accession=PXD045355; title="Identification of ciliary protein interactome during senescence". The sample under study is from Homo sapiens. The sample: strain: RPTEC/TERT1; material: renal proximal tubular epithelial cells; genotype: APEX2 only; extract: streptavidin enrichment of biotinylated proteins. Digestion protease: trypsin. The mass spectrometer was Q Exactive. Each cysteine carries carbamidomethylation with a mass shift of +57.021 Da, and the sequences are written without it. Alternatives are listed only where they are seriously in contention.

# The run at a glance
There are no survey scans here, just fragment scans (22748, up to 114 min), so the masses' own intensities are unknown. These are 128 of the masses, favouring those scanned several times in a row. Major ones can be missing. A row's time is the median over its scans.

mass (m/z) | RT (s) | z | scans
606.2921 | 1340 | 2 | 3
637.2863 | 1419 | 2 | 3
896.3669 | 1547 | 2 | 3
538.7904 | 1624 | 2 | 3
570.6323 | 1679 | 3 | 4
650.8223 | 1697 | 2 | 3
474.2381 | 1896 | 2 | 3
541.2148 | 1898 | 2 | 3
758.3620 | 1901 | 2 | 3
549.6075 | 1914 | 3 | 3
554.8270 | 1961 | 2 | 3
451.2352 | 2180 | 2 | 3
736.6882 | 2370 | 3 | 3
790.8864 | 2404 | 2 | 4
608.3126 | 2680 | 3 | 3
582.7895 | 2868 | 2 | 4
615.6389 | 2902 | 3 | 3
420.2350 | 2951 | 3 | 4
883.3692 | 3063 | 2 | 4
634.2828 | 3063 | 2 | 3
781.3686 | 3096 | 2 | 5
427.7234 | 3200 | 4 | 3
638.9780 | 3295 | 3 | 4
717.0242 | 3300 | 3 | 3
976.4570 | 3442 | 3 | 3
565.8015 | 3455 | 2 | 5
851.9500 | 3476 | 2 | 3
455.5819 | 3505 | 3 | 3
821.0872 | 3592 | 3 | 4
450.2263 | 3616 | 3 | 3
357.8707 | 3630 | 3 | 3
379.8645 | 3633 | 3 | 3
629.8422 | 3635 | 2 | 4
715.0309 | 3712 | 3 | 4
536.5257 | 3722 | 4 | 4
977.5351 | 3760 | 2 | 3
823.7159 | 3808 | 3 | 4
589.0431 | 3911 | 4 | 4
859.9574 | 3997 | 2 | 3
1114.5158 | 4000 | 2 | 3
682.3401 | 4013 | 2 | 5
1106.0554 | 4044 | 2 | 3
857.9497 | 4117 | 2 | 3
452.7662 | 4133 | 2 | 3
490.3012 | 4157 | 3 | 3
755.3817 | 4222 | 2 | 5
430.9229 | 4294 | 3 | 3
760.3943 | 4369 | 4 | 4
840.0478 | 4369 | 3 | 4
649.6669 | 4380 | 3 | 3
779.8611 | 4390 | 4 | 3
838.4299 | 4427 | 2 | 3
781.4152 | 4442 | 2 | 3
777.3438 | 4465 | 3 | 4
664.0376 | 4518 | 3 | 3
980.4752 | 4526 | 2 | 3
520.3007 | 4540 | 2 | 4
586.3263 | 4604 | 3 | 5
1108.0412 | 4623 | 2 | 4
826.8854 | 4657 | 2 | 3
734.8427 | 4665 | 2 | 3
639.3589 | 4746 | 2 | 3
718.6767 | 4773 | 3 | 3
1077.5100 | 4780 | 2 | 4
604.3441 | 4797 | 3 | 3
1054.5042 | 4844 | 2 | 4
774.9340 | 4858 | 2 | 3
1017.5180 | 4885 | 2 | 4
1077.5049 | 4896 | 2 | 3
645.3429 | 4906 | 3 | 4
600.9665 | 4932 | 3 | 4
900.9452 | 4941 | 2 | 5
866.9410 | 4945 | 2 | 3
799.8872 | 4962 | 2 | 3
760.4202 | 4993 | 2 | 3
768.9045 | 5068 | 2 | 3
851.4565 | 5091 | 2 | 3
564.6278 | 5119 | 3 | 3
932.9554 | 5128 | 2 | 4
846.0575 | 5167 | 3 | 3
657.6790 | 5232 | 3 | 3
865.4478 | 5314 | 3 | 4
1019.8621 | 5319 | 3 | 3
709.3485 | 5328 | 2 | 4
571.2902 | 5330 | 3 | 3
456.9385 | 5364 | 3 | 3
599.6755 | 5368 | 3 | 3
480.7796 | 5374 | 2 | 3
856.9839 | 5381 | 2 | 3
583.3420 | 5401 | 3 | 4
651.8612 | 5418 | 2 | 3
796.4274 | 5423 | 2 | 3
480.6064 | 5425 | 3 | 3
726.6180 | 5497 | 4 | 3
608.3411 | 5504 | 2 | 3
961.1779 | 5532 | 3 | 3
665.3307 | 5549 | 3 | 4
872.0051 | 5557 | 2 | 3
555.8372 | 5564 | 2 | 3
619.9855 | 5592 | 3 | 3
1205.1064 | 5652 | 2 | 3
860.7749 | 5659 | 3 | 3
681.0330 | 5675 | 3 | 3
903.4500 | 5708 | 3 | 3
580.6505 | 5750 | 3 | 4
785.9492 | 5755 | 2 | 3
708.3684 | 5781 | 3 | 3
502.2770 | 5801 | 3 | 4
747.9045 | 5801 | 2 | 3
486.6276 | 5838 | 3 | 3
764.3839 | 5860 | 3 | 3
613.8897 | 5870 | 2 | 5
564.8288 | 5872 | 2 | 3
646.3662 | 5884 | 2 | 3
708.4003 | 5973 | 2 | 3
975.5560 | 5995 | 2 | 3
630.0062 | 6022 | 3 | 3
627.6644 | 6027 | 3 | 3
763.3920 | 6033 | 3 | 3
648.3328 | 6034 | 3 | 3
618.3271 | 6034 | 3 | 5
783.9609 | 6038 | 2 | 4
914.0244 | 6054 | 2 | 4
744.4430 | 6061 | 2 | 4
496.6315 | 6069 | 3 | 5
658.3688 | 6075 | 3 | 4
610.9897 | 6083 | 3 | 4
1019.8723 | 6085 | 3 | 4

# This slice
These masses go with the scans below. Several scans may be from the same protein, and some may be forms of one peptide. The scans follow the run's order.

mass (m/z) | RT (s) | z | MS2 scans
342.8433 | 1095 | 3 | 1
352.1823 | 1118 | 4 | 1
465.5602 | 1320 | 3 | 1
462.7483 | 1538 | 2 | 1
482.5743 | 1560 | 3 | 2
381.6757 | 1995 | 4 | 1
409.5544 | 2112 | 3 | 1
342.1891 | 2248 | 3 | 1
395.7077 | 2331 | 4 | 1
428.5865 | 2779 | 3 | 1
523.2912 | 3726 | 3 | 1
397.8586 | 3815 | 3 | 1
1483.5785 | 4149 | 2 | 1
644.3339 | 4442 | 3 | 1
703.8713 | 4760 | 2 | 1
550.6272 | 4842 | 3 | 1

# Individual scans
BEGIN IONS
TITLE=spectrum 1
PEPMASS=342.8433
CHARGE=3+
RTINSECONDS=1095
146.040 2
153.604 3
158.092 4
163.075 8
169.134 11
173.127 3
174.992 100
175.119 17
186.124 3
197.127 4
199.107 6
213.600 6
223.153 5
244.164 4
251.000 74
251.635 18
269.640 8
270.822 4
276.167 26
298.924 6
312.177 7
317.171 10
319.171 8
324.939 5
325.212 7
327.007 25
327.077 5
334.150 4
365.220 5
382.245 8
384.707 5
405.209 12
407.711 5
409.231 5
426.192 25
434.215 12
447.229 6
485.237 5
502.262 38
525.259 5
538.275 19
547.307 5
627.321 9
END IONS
Marked peaks: 175.119 -> y1 +R | 276.167 -> y2 +T | 405.209 -> y3 +E | 502.262 -> y4 +P | 251.635 -> y4++ | 426.192 -> b3 +KCH | 213.600 -> b3++ | 525.259 -> b4 +V | 158.092 -> y1-NH3 | 485.237 -> y4-NH3
Assignment: KCHVPETR - very high, 99%
From: Thimet oligopeptidase (THOP1, P52888)

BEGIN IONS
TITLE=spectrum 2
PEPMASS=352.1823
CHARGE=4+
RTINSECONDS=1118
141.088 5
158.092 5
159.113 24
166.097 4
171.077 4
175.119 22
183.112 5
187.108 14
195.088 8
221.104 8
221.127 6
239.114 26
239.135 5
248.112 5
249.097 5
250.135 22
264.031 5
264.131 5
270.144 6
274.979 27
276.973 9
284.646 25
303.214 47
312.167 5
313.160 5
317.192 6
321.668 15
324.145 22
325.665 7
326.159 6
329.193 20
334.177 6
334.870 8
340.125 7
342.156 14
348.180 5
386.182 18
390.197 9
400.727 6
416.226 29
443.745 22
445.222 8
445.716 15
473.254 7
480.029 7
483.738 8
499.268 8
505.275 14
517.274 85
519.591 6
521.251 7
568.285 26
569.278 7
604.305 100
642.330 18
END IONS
Marked peaks: 175.119 -> y1 +R | 303.214 -> y2 +K | 505.275 -> y4 +SD | 642.330 -> y5 +H | 321.668 -> y5++ | 390.197 -> y6++ +H | 239.114 -> b2 +HT | 386.182 -> b3 +F | 499.268 -> b4 +L | 250.135 -> b4++ | 158.092 -> y1-NH3 | 313.160 -> y5-NH3++ | 445.222 -> y7-H2O++ | 445.716 -> y7-NH3++ | 221.104 -> b2-H2O | 340.125 -> int(HSD)
Assignment: HTFLQHHSDKR - very high, 99%
From: Platelet-derived growth factor receptor beta (PDGFRB, P09619)

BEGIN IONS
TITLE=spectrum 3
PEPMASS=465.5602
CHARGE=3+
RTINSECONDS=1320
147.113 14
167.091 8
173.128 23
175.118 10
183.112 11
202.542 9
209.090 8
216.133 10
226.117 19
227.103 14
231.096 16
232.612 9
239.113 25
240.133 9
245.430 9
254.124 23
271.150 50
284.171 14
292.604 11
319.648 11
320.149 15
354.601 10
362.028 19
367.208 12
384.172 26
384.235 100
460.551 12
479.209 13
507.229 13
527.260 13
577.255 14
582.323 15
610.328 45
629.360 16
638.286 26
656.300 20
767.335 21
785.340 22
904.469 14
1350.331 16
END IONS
Marked peaks: 147.113 -> y1 +K | 284.171 -> y2 +H | 527.260 -> y4 +EN | 656.300 -> y5 +E | 785.340 -> y6 +E | 271.150 -> b2 +NR | 384.235 -> b3 +L | 610.328 -> b5 +PE | 638.286 -> y5-H2O | 319.648 -> y5-H2O++ | 767.335 -> y6-H2O | 384.172 -> y6-H2O++ | 254.124 -> b2-NH3 | 367.208 -> b3-NH3 | 209.090 -> int(PE-H2O) | 227.103 -> int(PE)
Assignment: NRLPEEEENHK - very high, 99%
From: Microtubule cross-linking factor 1 (MTCL1, Q9Y4B5)

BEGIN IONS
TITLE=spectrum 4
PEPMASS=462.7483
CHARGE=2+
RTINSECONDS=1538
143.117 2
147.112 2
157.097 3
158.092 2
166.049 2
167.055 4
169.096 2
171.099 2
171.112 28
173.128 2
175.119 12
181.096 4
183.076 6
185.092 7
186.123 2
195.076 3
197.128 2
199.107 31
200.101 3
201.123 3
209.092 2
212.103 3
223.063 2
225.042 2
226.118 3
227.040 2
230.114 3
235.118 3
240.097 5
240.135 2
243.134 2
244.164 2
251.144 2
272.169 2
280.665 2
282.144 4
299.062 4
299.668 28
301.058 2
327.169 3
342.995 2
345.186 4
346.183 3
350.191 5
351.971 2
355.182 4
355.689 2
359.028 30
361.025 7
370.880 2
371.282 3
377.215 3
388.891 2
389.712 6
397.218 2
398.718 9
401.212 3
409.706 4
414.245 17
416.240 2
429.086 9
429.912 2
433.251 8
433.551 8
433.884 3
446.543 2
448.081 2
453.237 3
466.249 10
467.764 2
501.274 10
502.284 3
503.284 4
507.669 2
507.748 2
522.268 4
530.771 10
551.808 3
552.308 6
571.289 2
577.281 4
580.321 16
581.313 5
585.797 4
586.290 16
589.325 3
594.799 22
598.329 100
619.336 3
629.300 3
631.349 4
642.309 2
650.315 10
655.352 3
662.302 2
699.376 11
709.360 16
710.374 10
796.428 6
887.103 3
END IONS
Marked peaks: 175.119 -> y1 +R | 414.245 -> y4 +PAA | 501.274 -> y5 +S | 251.144 -> y5++ | 598.329 -> y6 +P | 299.668 -> y6++ | 699.376 -> y7 +T | 350.191 -> y7++ | 796.428 -> y8 +P | 398.718 -> y8++ | 226.118 -> b3 +GAP | 327.169 -> b4 +T | 158.092 -> y1-NH3 | 397.218 -> y4-NH3 | 580.321 -> y6-H2O | 389.712 -> y8-H2O++ | 240.135 -> int(PAA) | 282.144 -> int(PSP)
Assignment: GAPTPSPAAR - very high, 99%
From: Microtubule cross-linking factor 1 (MTCL1, Q9Y4B5)

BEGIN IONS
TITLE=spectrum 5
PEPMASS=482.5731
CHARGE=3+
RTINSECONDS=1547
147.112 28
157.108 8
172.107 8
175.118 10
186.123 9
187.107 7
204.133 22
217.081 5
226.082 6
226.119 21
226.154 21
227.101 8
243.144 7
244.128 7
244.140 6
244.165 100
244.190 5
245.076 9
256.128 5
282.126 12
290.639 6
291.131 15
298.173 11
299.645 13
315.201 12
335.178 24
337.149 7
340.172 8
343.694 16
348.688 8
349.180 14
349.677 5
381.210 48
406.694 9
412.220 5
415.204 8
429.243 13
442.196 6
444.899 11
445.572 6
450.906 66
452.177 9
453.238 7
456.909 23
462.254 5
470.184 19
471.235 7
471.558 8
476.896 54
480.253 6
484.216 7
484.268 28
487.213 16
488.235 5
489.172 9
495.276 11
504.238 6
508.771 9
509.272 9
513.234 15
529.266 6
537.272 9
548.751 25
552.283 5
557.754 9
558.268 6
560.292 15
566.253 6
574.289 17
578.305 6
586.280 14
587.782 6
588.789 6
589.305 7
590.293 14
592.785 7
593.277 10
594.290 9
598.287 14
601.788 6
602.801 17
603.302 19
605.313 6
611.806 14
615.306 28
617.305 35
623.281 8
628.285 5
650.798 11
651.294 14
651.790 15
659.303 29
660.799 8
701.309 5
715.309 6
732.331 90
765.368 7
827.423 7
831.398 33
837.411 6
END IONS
Marked peaks: 147.112 -> y1 +K | 244.165 -> y2 +P | 315.201 -> y3 +A | 429.243 -> y4 +N | 617.305 -> y6 +GM | 732.331 -> y7 +D | 831.398 -> y8 +V | 480.253 -> y9++ +K | 537.272 -> y10++ +N | 659.303 -> y12++ +DE | 244.128 -> b2 +KD | 487.213 -> b4 +EN | 615.306 -> b5 +K | 415.204 -> b7++ +VD | 566.253 -> b10++ +GMN | 226.154 -> y2-H2O | 298.173 -> y3-NH3 | 412.220 -> y4-NH3 | 715.309 -> y7-NH3 | 592.785 -> y11-H2O++ | 593.277 -> y11-NH3++ | 650.798 -> y12-NH3++ | 226.119 -> b2-H2O | 227.101 -> b2-NH3 | 470.184 -> b4-NH3 | 299.645 -> b5-NH3++ | 348.688 -> b6-H2O++ | 349.180 -> b6-NH3++ | 406.694 -> b7-NH3++ | 476.896 -> precursor-NH3+++ | 217.081 -> int(DE-CO) | 243.144 -> int(NK) | 245.076 -> int(DE) | 651.294 -> y12-NH3++ isotope | 651.790 -> y12-NH3++ 2nd isotope
Assignment: KDENKVDGMNAPK - very high, 99%
From: Eukaryotic translation initiation factor 4B (EIF4B, P23588)

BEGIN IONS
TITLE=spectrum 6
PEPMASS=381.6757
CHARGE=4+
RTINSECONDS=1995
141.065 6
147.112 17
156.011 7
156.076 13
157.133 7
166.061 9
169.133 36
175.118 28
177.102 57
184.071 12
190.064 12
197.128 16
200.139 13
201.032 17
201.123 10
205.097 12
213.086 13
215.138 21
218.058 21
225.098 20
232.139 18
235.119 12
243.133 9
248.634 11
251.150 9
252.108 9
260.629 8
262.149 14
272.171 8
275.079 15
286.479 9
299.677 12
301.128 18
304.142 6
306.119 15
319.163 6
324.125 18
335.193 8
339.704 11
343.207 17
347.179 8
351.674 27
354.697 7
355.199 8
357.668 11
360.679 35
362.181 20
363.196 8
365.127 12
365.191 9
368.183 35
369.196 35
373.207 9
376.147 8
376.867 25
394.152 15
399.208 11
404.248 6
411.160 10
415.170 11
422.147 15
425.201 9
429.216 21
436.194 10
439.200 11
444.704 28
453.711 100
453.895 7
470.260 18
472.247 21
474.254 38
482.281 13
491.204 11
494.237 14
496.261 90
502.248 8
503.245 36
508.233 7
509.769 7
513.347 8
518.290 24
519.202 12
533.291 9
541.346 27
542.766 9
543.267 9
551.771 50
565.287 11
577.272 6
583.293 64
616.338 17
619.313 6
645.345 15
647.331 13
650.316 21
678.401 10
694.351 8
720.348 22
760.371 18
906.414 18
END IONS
Marked peaks: 175.118 -> y1 +R | 262.149 -> y2 +S | 399.208 -> y3 +H | 496.261 -> y4 +P | 248.634 -> y4++ | 583.293 -> y5 +S | 720.348 -> y6 +H | 360.679 -> y6++ | 425.201 -> y7++ +E | 906.414 -> y8 +G | 453.711 -> y8++ | 503.245 -> y9++ +V | 551.771 -> y10++ +P | 368.183 -> y10+++ | 218.058 -> b2 +GC | 275.079 -> b3 +G | 422.147 -> b4 +F | 519.202 -> b5 +P | 565.287 -> y5-H2O | 351.674 -> y6-H2O++ | 444.704 -> y8-H2O++ | 494.237 -> y9-H2O++ | 542.766 -> y10-H2O++ | 190.064 -> a2 | 394.152 -> a4 | 491.204 -> a5 | 169.133 -> int(PV-CO) | 177.102 -> int(GF-CO) | 197.128 -> int(PV) | 205.097 -> int(GF) | 225.098 -> int(HS) | 235.119 -> int(PH) | 365.127 -> int(CGF) | 411.160 -> int(GEHS) | 543.267 -> y10-H2O++ isotope
Assignment: GCGFPVGEHSPHSR - very high, 99%
From: Microtubule cross-linking factor 1 (MTCL1, Q9Y4B5)

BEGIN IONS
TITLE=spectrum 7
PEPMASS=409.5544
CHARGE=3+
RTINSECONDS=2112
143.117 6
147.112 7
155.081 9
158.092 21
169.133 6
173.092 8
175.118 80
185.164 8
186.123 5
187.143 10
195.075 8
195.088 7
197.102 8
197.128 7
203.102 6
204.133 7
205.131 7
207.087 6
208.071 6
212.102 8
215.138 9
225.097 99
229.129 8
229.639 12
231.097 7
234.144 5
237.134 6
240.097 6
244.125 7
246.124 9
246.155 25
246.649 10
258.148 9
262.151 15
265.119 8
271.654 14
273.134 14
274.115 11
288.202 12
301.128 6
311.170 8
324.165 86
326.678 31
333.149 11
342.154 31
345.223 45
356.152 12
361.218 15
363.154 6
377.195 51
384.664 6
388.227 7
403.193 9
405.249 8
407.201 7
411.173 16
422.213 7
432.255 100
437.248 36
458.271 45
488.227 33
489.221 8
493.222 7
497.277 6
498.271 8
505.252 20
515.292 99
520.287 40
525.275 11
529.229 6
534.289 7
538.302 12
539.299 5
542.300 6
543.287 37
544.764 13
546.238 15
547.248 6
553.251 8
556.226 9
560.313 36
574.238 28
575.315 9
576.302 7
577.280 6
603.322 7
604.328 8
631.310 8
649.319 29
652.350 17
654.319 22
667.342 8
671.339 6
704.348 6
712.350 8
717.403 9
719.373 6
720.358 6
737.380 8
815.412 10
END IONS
Marked peaks: 175.118 -> y1 +R | 288.202 -> y2 +L | 345.223 -> y3 +G | 432.255 -> y4 +S | 560.313 -> y5 +Q | 225.097 -> b2 +SH | 324.165 -> b3 +V | 437.248 -> b4 +L | 667.342 -> b6 +TE | 158.092 -> y1-NH3 | 542.300 -> y5-H2O | 543.287 -> y5-NH3 | 271.654 -> y5-H2O++ | 671.339 -> y6-H2O | 207.087 -> b2-H2O | 520.287 -> b5-H2O | 197.102 -> a2 | 187.143 -> int(LT-CO) | 197.128 -> int(LT-H2O) | 203.102 -> int(TE-CO) | 215.138 -> int(LT) | 231.097 -> int(TE) | 237.134 -> int(HV)
Assignment: SHVLTEQSGLR - very high, 99%
From: Microtubule cross-linking factor 1 (MTCL1, Q9Y4B5)

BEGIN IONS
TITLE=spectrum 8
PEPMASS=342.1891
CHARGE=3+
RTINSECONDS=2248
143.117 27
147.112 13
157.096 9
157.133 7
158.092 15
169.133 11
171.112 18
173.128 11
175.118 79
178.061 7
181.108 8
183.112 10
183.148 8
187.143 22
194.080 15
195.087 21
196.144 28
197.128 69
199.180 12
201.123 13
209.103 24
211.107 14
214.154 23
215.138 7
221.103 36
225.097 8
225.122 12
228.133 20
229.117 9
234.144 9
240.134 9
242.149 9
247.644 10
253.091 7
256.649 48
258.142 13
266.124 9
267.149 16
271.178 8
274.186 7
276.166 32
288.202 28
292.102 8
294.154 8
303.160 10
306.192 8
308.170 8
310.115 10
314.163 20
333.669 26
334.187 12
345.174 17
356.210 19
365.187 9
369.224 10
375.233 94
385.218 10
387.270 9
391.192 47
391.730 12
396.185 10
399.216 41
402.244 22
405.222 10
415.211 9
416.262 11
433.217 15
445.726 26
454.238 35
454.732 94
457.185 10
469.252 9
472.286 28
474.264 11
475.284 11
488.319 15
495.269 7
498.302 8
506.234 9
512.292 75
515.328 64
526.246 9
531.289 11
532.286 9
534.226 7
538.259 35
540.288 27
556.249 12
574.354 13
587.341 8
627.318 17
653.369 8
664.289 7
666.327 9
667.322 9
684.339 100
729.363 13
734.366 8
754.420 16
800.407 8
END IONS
Marked peaks: 175.118 -> y1 +R | 288.202 -> y2 +L | 375.233 -> y3 +S | 512.292 -> y4 +H | 256.649 -> y4++ | 627.318 -> y5 +D | 314.163 -> y5++ | 684.339 -> y6 +G | 399.216 -> y7++ +I | 228.133 -> b2 +VQ | 158.092 -> y1-NH3 | 271.178 -> y2-NH3 | 495.269 -> y4-NH3 | 247.644 -> y4-H2O++ | 666.327 -> y6-H2O | 333.669 -> y6-H2O++ | 454.238 -> y8-H2O++ | 454.732 -> y8-NH3++ | 211.107 -> b2-NH3 | 310.115 -> int(GDH)
Assignment: VQIGDHSLR - very high, 99%
From: Microtubule cross-linking factor 1 (MTCL1, Q9Y4B5)

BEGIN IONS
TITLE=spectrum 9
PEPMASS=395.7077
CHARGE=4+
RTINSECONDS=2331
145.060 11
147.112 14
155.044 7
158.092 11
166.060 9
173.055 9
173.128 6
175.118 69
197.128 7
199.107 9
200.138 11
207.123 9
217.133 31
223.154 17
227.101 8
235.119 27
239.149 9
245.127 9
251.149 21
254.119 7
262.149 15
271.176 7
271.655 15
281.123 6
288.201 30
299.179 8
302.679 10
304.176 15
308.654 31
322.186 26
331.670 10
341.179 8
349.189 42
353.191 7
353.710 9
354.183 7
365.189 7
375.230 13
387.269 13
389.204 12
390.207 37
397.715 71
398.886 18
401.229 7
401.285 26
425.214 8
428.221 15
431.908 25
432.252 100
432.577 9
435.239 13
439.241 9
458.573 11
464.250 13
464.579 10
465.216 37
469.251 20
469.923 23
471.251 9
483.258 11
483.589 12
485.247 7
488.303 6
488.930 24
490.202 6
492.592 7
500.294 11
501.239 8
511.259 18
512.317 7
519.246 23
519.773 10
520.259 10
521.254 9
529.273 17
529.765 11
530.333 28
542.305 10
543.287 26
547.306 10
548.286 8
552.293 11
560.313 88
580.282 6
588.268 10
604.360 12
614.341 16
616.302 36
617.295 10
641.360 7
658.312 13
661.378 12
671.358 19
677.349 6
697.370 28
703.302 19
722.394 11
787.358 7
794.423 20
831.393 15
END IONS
Marked peaks: 175.118 -> y1 +R | 288.201 -> y2 +L | 375.230 -> y3 +S | 432.252 -> y4 +G | 560.313 -> y5 +Q | 697.370 -> y6 +H | 349.189 -> y6++ | 794.423 -> y7 +P | 397.715 -> y7++ | 471.251 -> y8++ +F | 519.773 -> y9++ +P | 398.886 -> y10+++ +R | 431.908 -> y11+++ +V | 469.923 -> y12+++ +N | 488.930 -> y13+++ +G | 173.055 -> b2 +DG | 158.092 -> y1-NH3 | 271.176 -> y2-NH3 | 542.305 -> y5-H2O | 543.287 -> y5-NH3 | 271.655 -> y5-H2O++ | 389.204 -> y7-NH3++ | 511.259 -> y9-NH3++ | 155.044 -> b2-H2O | 145.060 -> a2 | 207.123 -> int(PH-CO) | 217.133 -> int(PF-CO) | 235.119 -> int(PH) | 245.127 -> int(PF) | 401.229 -> int(RPF) | 500.294 -> int(VRPF)
Assignment: DGNVRPFPHQGSLR - very high, 99%
From: Microtubule cross-linking factor 1 (MTCL1, Q9Y4B5)

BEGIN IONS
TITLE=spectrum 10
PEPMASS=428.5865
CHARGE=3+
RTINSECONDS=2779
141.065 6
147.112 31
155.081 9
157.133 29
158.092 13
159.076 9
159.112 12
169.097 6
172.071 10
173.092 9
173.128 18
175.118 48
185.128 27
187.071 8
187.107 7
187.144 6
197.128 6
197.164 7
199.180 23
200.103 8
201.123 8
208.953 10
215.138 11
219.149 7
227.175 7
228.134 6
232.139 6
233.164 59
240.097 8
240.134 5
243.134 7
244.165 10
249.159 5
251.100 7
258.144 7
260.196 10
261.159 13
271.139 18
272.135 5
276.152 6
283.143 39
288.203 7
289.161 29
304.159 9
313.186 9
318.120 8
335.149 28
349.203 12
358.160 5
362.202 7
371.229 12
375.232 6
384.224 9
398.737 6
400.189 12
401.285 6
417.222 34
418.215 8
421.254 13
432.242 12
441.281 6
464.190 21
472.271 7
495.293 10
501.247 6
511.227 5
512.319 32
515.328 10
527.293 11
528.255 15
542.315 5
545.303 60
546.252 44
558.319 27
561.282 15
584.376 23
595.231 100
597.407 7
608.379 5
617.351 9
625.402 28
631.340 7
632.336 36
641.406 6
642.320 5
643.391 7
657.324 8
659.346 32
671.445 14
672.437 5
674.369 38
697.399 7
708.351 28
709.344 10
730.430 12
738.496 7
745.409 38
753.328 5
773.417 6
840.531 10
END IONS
Marked peaks: 175.118 -> y1 +R | 232.139 -> y2 +G | 289.161 -> y3 +G | 417.222 -> y4 +Q | 659.346 -> y6 +LE | 441.281 -> b4 | 512.319 -> b5 +A | 625.402 -> b6 +L | 158.092 -> y1-NH3 | 272.135 -> y3-NH3 | 400.189 -> y4-NH3 | 528.255 -> y5-H2O | 642.320 -> y6-NH3 | 495.293 -> b5-NH3 | 608.379 -> b6-NH3 | 597.407 -> a6 | 271.139 -> int(AQA) | 313.186 -> int(LAQ) | 384.224 -> int(LAQA)
Assignment: KLAQALLEQGGR - very high, 99%
From: Ankyrin repeat and LEM domain-containing protein 2 (ANKLE2, Q86XL3)

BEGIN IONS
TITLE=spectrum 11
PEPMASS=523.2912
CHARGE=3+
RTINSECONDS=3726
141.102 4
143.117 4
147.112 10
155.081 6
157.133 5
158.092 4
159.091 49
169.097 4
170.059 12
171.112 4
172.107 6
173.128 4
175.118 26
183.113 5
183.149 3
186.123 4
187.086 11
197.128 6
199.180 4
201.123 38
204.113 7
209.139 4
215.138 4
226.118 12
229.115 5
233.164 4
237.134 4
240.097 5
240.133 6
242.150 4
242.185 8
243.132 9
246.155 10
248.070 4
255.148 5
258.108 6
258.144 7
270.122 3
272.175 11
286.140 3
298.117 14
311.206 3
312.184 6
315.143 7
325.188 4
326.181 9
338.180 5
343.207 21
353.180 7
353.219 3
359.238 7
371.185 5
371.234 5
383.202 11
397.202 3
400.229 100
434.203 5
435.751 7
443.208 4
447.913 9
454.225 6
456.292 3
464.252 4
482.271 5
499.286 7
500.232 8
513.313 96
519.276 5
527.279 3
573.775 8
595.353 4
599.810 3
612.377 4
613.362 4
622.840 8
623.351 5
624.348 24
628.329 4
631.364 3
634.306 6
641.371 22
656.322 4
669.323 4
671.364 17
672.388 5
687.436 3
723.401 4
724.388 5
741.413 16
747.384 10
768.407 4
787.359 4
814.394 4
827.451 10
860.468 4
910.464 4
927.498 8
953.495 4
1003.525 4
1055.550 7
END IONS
Marked peaks: 175.118 -> y1 +R | 246.155 -> y2 +A | 343.207 -> y3 +P | 172.107 -> y3++ | 400.229 -> y4 +G | 513.313 -> y5 +L | 641.371 -> y6 +Q | 827.451 -> y7 +W | 242.185 -> b2 +LK | 499.286 -> b4 +EQ | 741.413 -> b6 +LE | 927.498 -> b7 +W | 464.252 -> b7++ | 1055.550 -> b8 +Q | 158.092 -> y1-NH3 | 326.181 -> y3-NH3 | 383.202 -> y4-NH3 | 624.348 -> y6-NH3 | 353.219 -> b3-H2O | 723.401 -> b6-H2O | 724.388 -> b6-NH3 | 910.464 -> b7-NH3 | 519.276 -> b8-H2O++ | 141.102 -> int(PA-CO) | 143.117 -> int(LG-CO) | 155.081 -> int(GP) | 169.097 -> int(PA) | 171.112 -> int(LG) | 215.138 -> int(LE-CO) | 226.118 -> int(GPA) | 240.097 -> int(EQ-H2O) | 240.133 -> int(KE-H2O) | 242.150 -> int(QL) | 243.132 -> int(LE) | 258.108 -> int(EQ) | 258.144 -> int(KE) | 315.143 -> int(WQ) | 500.232 -> int(EQLE) | 159.091 -> immonium W
Assignment: LKEQLEWQLGPAR - very high, 99%
From: Microtubule cross-linking factor 1 (MTCL1, Q9Y4B5)

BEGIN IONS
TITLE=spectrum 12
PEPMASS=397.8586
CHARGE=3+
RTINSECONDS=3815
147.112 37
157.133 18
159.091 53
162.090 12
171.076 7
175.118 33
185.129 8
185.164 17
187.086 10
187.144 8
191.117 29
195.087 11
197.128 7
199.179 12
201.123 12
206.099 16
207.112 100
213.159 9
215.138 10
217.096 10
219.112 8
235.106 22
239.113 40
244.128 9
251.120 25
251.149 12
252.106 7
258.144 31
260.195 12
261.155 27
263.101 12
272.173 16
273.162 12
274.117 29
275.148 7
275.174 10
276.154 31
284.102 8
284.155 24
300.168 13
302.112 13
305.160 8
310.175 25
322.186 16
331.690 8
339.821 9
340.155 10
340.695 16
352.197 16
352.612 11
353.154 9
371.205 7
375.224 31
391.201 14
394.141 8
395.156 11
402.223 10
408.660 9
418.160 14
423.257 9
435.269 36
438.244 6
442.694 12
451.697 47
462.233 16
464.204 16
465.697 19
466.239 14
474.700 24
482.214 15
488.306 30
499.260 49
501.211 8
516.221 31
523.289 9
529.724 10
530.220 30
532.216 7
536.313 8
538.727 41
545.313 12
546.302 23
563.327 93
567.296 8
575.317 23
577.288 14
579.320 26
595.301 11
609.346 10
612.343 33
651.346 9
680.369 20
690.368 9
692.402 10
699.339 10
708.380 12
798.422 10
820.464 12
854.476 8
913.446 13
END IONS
Marked peaks: 147.112 -> y1 +K | 261.155 -> y2 +N | 499.260 -> y4 +TH | 612.343 -> y5 +I | 798.422 -> y6 +W | 913.446 -> y7 +D | 394.141 -> b3 +MFD | 244.128 -> y2-NH3 | 391.201 -> y6-NH3++ | 251.120 -> a2 | 159.091 -> immonium W
Assignment: MFDWITHNK - very high, 99%
From: Triple functional domain protein (TRIO, O75962)

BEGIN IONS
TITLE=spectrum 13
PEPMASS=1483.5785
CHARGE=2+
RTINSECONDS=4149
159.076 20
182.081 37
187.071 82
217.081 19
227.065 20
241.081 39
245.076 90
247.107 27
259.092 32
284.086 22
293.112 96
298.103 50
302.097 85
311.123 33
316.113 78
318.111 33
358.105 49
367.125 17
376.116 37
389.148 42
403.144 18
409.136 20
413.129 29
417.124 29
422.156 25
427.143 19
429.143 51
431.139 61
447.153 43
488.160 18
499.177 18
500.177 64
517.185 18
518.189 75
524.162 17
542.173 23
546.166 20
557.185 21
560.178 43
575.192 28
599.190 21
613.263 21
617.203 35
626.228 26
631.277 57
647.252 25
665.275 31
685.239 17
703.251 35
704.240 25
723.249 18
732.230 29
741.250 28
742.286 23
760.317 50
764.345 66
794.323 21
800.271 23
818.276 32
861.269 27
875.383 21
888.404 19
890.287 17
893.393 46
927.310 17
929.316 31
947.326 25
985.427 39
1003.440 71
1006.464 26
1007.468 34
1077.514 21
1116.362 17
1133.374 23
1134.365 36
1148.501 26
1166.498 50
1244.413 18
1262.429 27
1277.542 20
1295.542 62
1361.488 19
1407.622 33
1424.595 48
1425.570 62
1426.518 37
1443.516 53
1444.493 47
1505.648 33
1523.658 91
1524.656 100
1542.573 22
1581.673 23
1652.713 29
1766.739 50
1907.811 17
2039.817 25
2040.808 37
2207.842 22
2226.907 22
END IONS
Marked peaks: 182.081 -> y1 +Y | 311.123 -> y2 +E | 626.228 -> y5 +EGE | 741.250 -> y6 +D | 927.310 -> y8 +GE | 1443.516 -> y14 | 1542.573 -> y15 +V | 245.076 -> b2 +ED | 376.116 -> b3 +M | 447.153 -> b4 +A | 518.189 -> b5 +A | 631.277 -> b6 +L | 760.317 -> b7 +E | 888.404 -> b8 +K | 1003.440 -> b9 +D | 1166.498 -> b10 +Y | 1295.542 -> b11 +E | 1424.595 -> b12 +E | 1523.658 -> b13 +V | 1766.739 -> b16 +GAD | 2039.817 -> b19 +SAD | 293.112 -> y2-H2O | 422.156 -> y3-H2O | 723.249 -> y6-H2O | 227.065 -> b2-H2O | 358.105 -> b3-H2O | 429.143 -> b4-H2O | 500.177 -> b5-H2O | 613.263 -> b6-H2O | 985.427 -> b9-H2O | 1148.501 -> b10-H2O | 1277.542 -> b11-H2O | 1505.648 -> b13-H2O | 217.081 -> a2 | 159.076 -> int(SA) | 187.071 -> int(AD) | 241.081 -> int(EE-H2O) | 259.092 -> int(EE) | 284.086 -> int(DGE-H2O) | 298.103 -> int(EGE-H2O) | 302.097 -> int(DGE) | 316.113 -> int(EGE) | 318.111 -> int(DMA) | 389.148 -> int(DMAA) | 417.124 -> int(DGED) | 431.139 -> int(GEDE) | 1524.656 -> b13 isotope | 2040.808 -> b19 isotope
Assignment: EDMAALEKDYEEVGADSADGEDEGEEY - very high, 99%
From: Tubulin alpha-1C chain (TUBA1C, Q9BQE3)

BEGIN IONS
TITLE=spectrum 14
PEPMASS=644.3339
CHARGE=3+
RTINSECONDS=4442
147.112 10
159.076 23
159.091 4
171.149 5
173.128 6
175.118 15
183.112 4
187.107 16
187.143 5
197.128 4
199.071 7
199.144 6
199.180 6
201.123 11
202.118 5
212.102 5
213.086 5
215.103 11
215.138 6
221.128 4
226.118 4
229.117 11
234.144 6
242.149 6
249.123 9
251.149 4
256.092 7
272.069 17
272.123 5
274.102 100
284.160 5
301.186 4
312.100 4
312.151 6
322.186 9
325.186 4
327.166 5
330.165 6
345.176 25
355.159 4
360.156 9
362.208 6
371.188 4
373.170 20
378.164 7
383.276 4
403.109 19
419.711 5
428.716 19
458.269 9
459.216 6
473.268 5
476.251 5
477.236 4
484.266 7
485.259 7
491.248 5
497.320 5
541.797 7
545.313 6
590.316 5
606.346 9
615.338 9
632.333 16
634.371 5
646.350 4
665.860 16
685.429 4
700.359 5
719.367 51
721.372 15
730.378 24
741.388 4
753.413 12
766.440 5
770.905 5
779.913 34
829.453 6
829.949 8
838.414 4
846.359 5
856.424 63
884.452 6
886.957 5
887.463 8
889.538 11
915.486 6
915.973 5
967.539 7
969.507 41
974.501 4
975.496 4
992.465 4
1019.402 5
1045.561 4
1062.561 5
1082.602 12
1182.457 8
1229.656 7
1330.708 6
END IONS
Marked peaks: 175.118 -> y1 +R | 458.269 -> y4 +PSV | 632.333 -> y6 +SS | 719.367 -> y7 +S | 856.424 -> y8 +H | 428.716 -> y8++ | 969.507 -> y9 +L | 485.259 -> y9++ | 1082.602 -> y10 +I | 541.797 -> y10++ | 1229.656 -> y11 +F | 615.338 -> y11++ | 1330.708 -> y12 +T | 665.860 -> y12++ | 730.378 -> y13++ +E | 779.913 -> y14++ +V | 829.453 -> y15++ +V | 886.957 -> y16++ +D | 159.076 -> b2 +TG | 274.102 -> b3 +D | 373.170 -> b4 +V | 221.128 -> y4-NH3++ | 838.414 -> y8-H2O | 419.711 -> y8-H2O++ | 476.251 -> y9-H2O++ | 721.372 -> y13-H2O++ | 770.905 -> y14-H2O++ | 256.092 -> b3-H2O | 355.159 -> b4-H2O | 345.176 -> a4 | 171.149 -> int(VV-CO) | 187.107 -> int(SV) | 199.144 -> int(VV) | 201.123 -> int(VE-CO) | 215.103 -> int(DV) | 229.117 -> int(VE) | 249.123 -> int(TF) | 251.149 -> int(LH) | 272.123 -> int(GDV) | 284.160 -> int(PSV) | 330.165 -> int(VET) | 360.156 -> int(ETF-H2O) | 362.208 -> int(TFI) | 378.164 -> int(ETF) | 477.236 -> int(VETF) | 491.248 -> int(ETFI) | 829.949 -> y15++ isotope | 887.463 -> y16++ isotope
Assignment: TGDVVETFILHSSSPSVR - very high, 99%
From: Triple functional domain protein (TRIO, O75962)

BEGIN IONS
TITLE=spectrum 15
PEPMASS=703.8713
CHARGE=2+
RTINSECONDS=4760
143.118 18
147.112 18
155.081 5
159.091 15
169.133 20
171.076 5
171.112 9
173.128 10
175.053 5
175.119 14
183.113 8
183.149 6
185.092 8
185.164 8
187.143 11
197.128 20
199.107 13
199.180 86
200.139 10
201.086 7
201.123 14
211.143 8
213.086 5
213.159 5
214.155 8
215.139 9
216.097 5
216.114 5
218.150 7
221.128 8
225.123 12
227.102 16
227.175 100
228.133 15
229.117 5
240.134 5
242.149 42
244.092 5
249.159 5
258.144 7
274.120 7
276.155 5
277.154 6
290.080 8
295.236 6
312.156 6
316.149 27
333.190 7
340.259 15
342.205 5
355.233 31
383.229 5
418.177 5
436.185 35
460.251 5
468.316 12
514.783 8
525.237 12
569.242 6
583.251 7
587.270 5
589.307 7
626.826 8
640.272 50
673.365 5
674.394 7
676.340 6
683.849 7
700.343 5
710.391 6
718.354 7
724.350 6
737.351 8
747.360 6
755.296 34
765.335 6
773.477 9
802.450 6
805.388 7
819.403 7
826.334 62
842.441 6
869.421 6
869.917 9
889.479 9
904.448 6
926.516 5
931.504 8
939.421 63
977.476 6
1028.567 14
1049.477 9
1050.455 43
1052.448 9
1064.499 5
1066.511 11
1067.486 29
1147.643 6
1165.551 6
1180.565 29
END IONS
Marked peaks: 147.112 -> y1 +K | 276.155 -> y2 +E | 436.185 -> y3 +C | 583.251 -> y4 +F | 640.272 -> y5 +G | 755.296 -> y6 +D | 826.334 -> y7 +A | 939.421 -> y8 +L | 1067.486 -> y9 +Q | 1180.565 -> y10 +I | 227.175 -> b2 +LL | 340.259 -> b3 +I | 468.316 -> b4 +Q | 258.144 -> y2-H2O | 418.177 -> y3-H2O | 1049.477 -> y9-H2O | 1050.455 -> y9-NH3 | 525.237 -> y9-H2O++ | 199.180 -> a2 | 214.155 -> int(IQ-CO) | 242.149 -> int(IQ) | 244.092 -> int(ADG) | 290.080 -> int(CE) | 355.233 -> int(LIQ)
Assignment: LLIQLADGFCEK - very high, 99%
From: Triple functional domain protein (TRIO, O75962)

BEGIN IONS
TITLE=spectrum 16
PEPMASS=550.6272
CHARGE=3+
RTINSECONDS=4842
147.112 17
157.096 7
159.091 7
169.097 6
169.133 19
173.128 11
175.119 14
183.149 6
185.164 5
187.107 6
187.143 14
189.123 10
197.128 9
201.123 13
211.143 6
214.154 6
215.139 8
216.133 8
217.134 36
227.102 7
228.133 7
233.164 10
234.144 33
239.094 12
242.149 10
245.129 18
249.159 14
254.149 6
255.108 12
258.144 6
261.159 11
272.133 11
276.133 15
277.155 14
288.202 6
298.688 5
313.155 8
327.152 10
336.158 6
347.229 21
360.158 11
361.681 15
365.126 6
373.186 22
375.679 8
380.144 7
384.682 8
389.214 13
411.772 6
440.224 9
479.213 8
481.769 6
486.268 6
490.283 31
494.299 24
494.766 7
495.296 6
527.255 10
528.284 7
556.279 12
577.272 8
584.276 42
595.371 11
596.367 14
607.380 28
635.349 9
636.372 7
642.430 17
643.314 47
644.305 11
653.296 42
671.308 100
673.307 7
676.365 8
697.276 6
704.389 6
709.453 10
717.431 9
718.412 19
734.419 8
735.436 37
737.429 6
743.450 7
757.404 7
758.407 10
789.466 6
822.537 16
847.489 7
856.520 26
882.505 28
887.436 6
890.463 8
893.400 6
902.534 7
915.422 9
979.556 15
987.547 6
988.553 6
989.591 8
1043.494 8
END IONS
Marked peaks: 147.112 -> y1 +K | 234.144 -> y2 +S | 347.229 -> y3 +L | 494.299 -> y4 +F | 607.380 -> y5 +L | 735.436 -> y6 +Q | 882.505 -> y7 +F | 979.556 -> y8 +P | 490.283 -> y8++ | 272.133 -> b2 +DR | 440.224 -> b4 +PA | 527.255 -> b5 +S | 584.276 -> b6 +G | 671.308 -> b7 +S | 336.158 -> b7++ | 384.682 -> b8++ +P | 915.422 -> b9 +F | 1043.494 -> b10 +Q | 216.133 -> y2-H2O | 717.431 -> y6-H2O | 718.412 -> y6-NH3 | 481.769 -> y8-NH3++ | 255.108 -> b2-NH3 | 653.296 -> b7-H2O | 327.152 -> b7-H2O++ | 375.679 -> b8-H2O++ | 643.314 -> b12-H2O++ | 556.279 -> a6 | 887.436 -> a9 | 169.097 -> int(PA) | 173.128 -> int(LS-CO) | 201.123 -> int(LS) | 214.154 -> int(QL-CO) | 217.134 -> int(PF-CO) | 233.164 -> int(LF-CO) | 242.149 -> int(QL) | 245.129 -> int(PF) | 261.159 -> int(LF) | 276.133 -> int(FQ) | 373.186 -> int(PFQ) | 389.214 -> int(FQL) | 486.268 -> int(PFQL)
Assignment: DRPASGSPFQLFLSK - very high, 99%
From: E3 ubiquitin-protein ligase UHRF1 (UHRF1, Q96T88)

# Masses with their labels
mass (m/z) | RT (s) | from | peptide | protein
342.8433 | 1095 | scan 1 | KCHVPETR | THOP1
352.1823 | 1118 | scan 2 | HTFLQHHSDKR | PDGFRB
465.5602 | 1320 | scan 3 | NRLPEEEENHK | MTCL1
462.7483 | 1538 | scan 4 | GAPTPSPAAR | MTCL1
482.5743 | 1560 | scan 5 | KDENKVDGMNAPK | EIF4B
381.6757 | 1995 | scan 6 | GCGFPVGEHSPHSR | MTCL1
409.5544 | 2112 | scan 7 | SHVLTEQSGLR | MTCL1
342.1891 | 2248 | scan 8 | VQIGDHSLR | MTCL1
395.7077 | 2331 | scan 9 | DGNVRPFPHQGSLR | MTCL1
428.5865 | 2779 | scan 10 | KLAQALLEQGGR | ANKLE2
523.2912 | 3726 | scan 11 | LKEQLEWQLGPAR | MTCL1
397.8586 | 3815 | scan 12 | MFDWITHNK | TRIO
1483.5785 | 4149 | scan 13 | EDMAALEKDYEEVGADSADGEDEGEEY | TUBA1C
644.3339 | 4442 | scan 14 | TGDVVETFILHSSSPSVR | TRIO
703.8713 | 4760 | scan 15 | LLIQLADGFCEK | TRIO
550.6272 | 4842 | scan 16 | DRPASGSPFQLFLSK | UHRF1

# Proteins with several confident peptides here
- Scans 3, 4, 6, 7, 8, 9 and 11: 7 peptides of Microtubule cross-linking factor 1 (MTCL1, Q9Y4B5). These scans cover residues 248-257, 940-952, 1097-1119, 1291-1304, 1367-1377 and 1500-1510 of its 1905 residues.
- Scans 12, 14 and 15: 3 peptides of Triple functional domain protein (TRIO, O75962). These scans cover residues 352-360, 1198-1209 and 2242-2259 of its 3097 residues.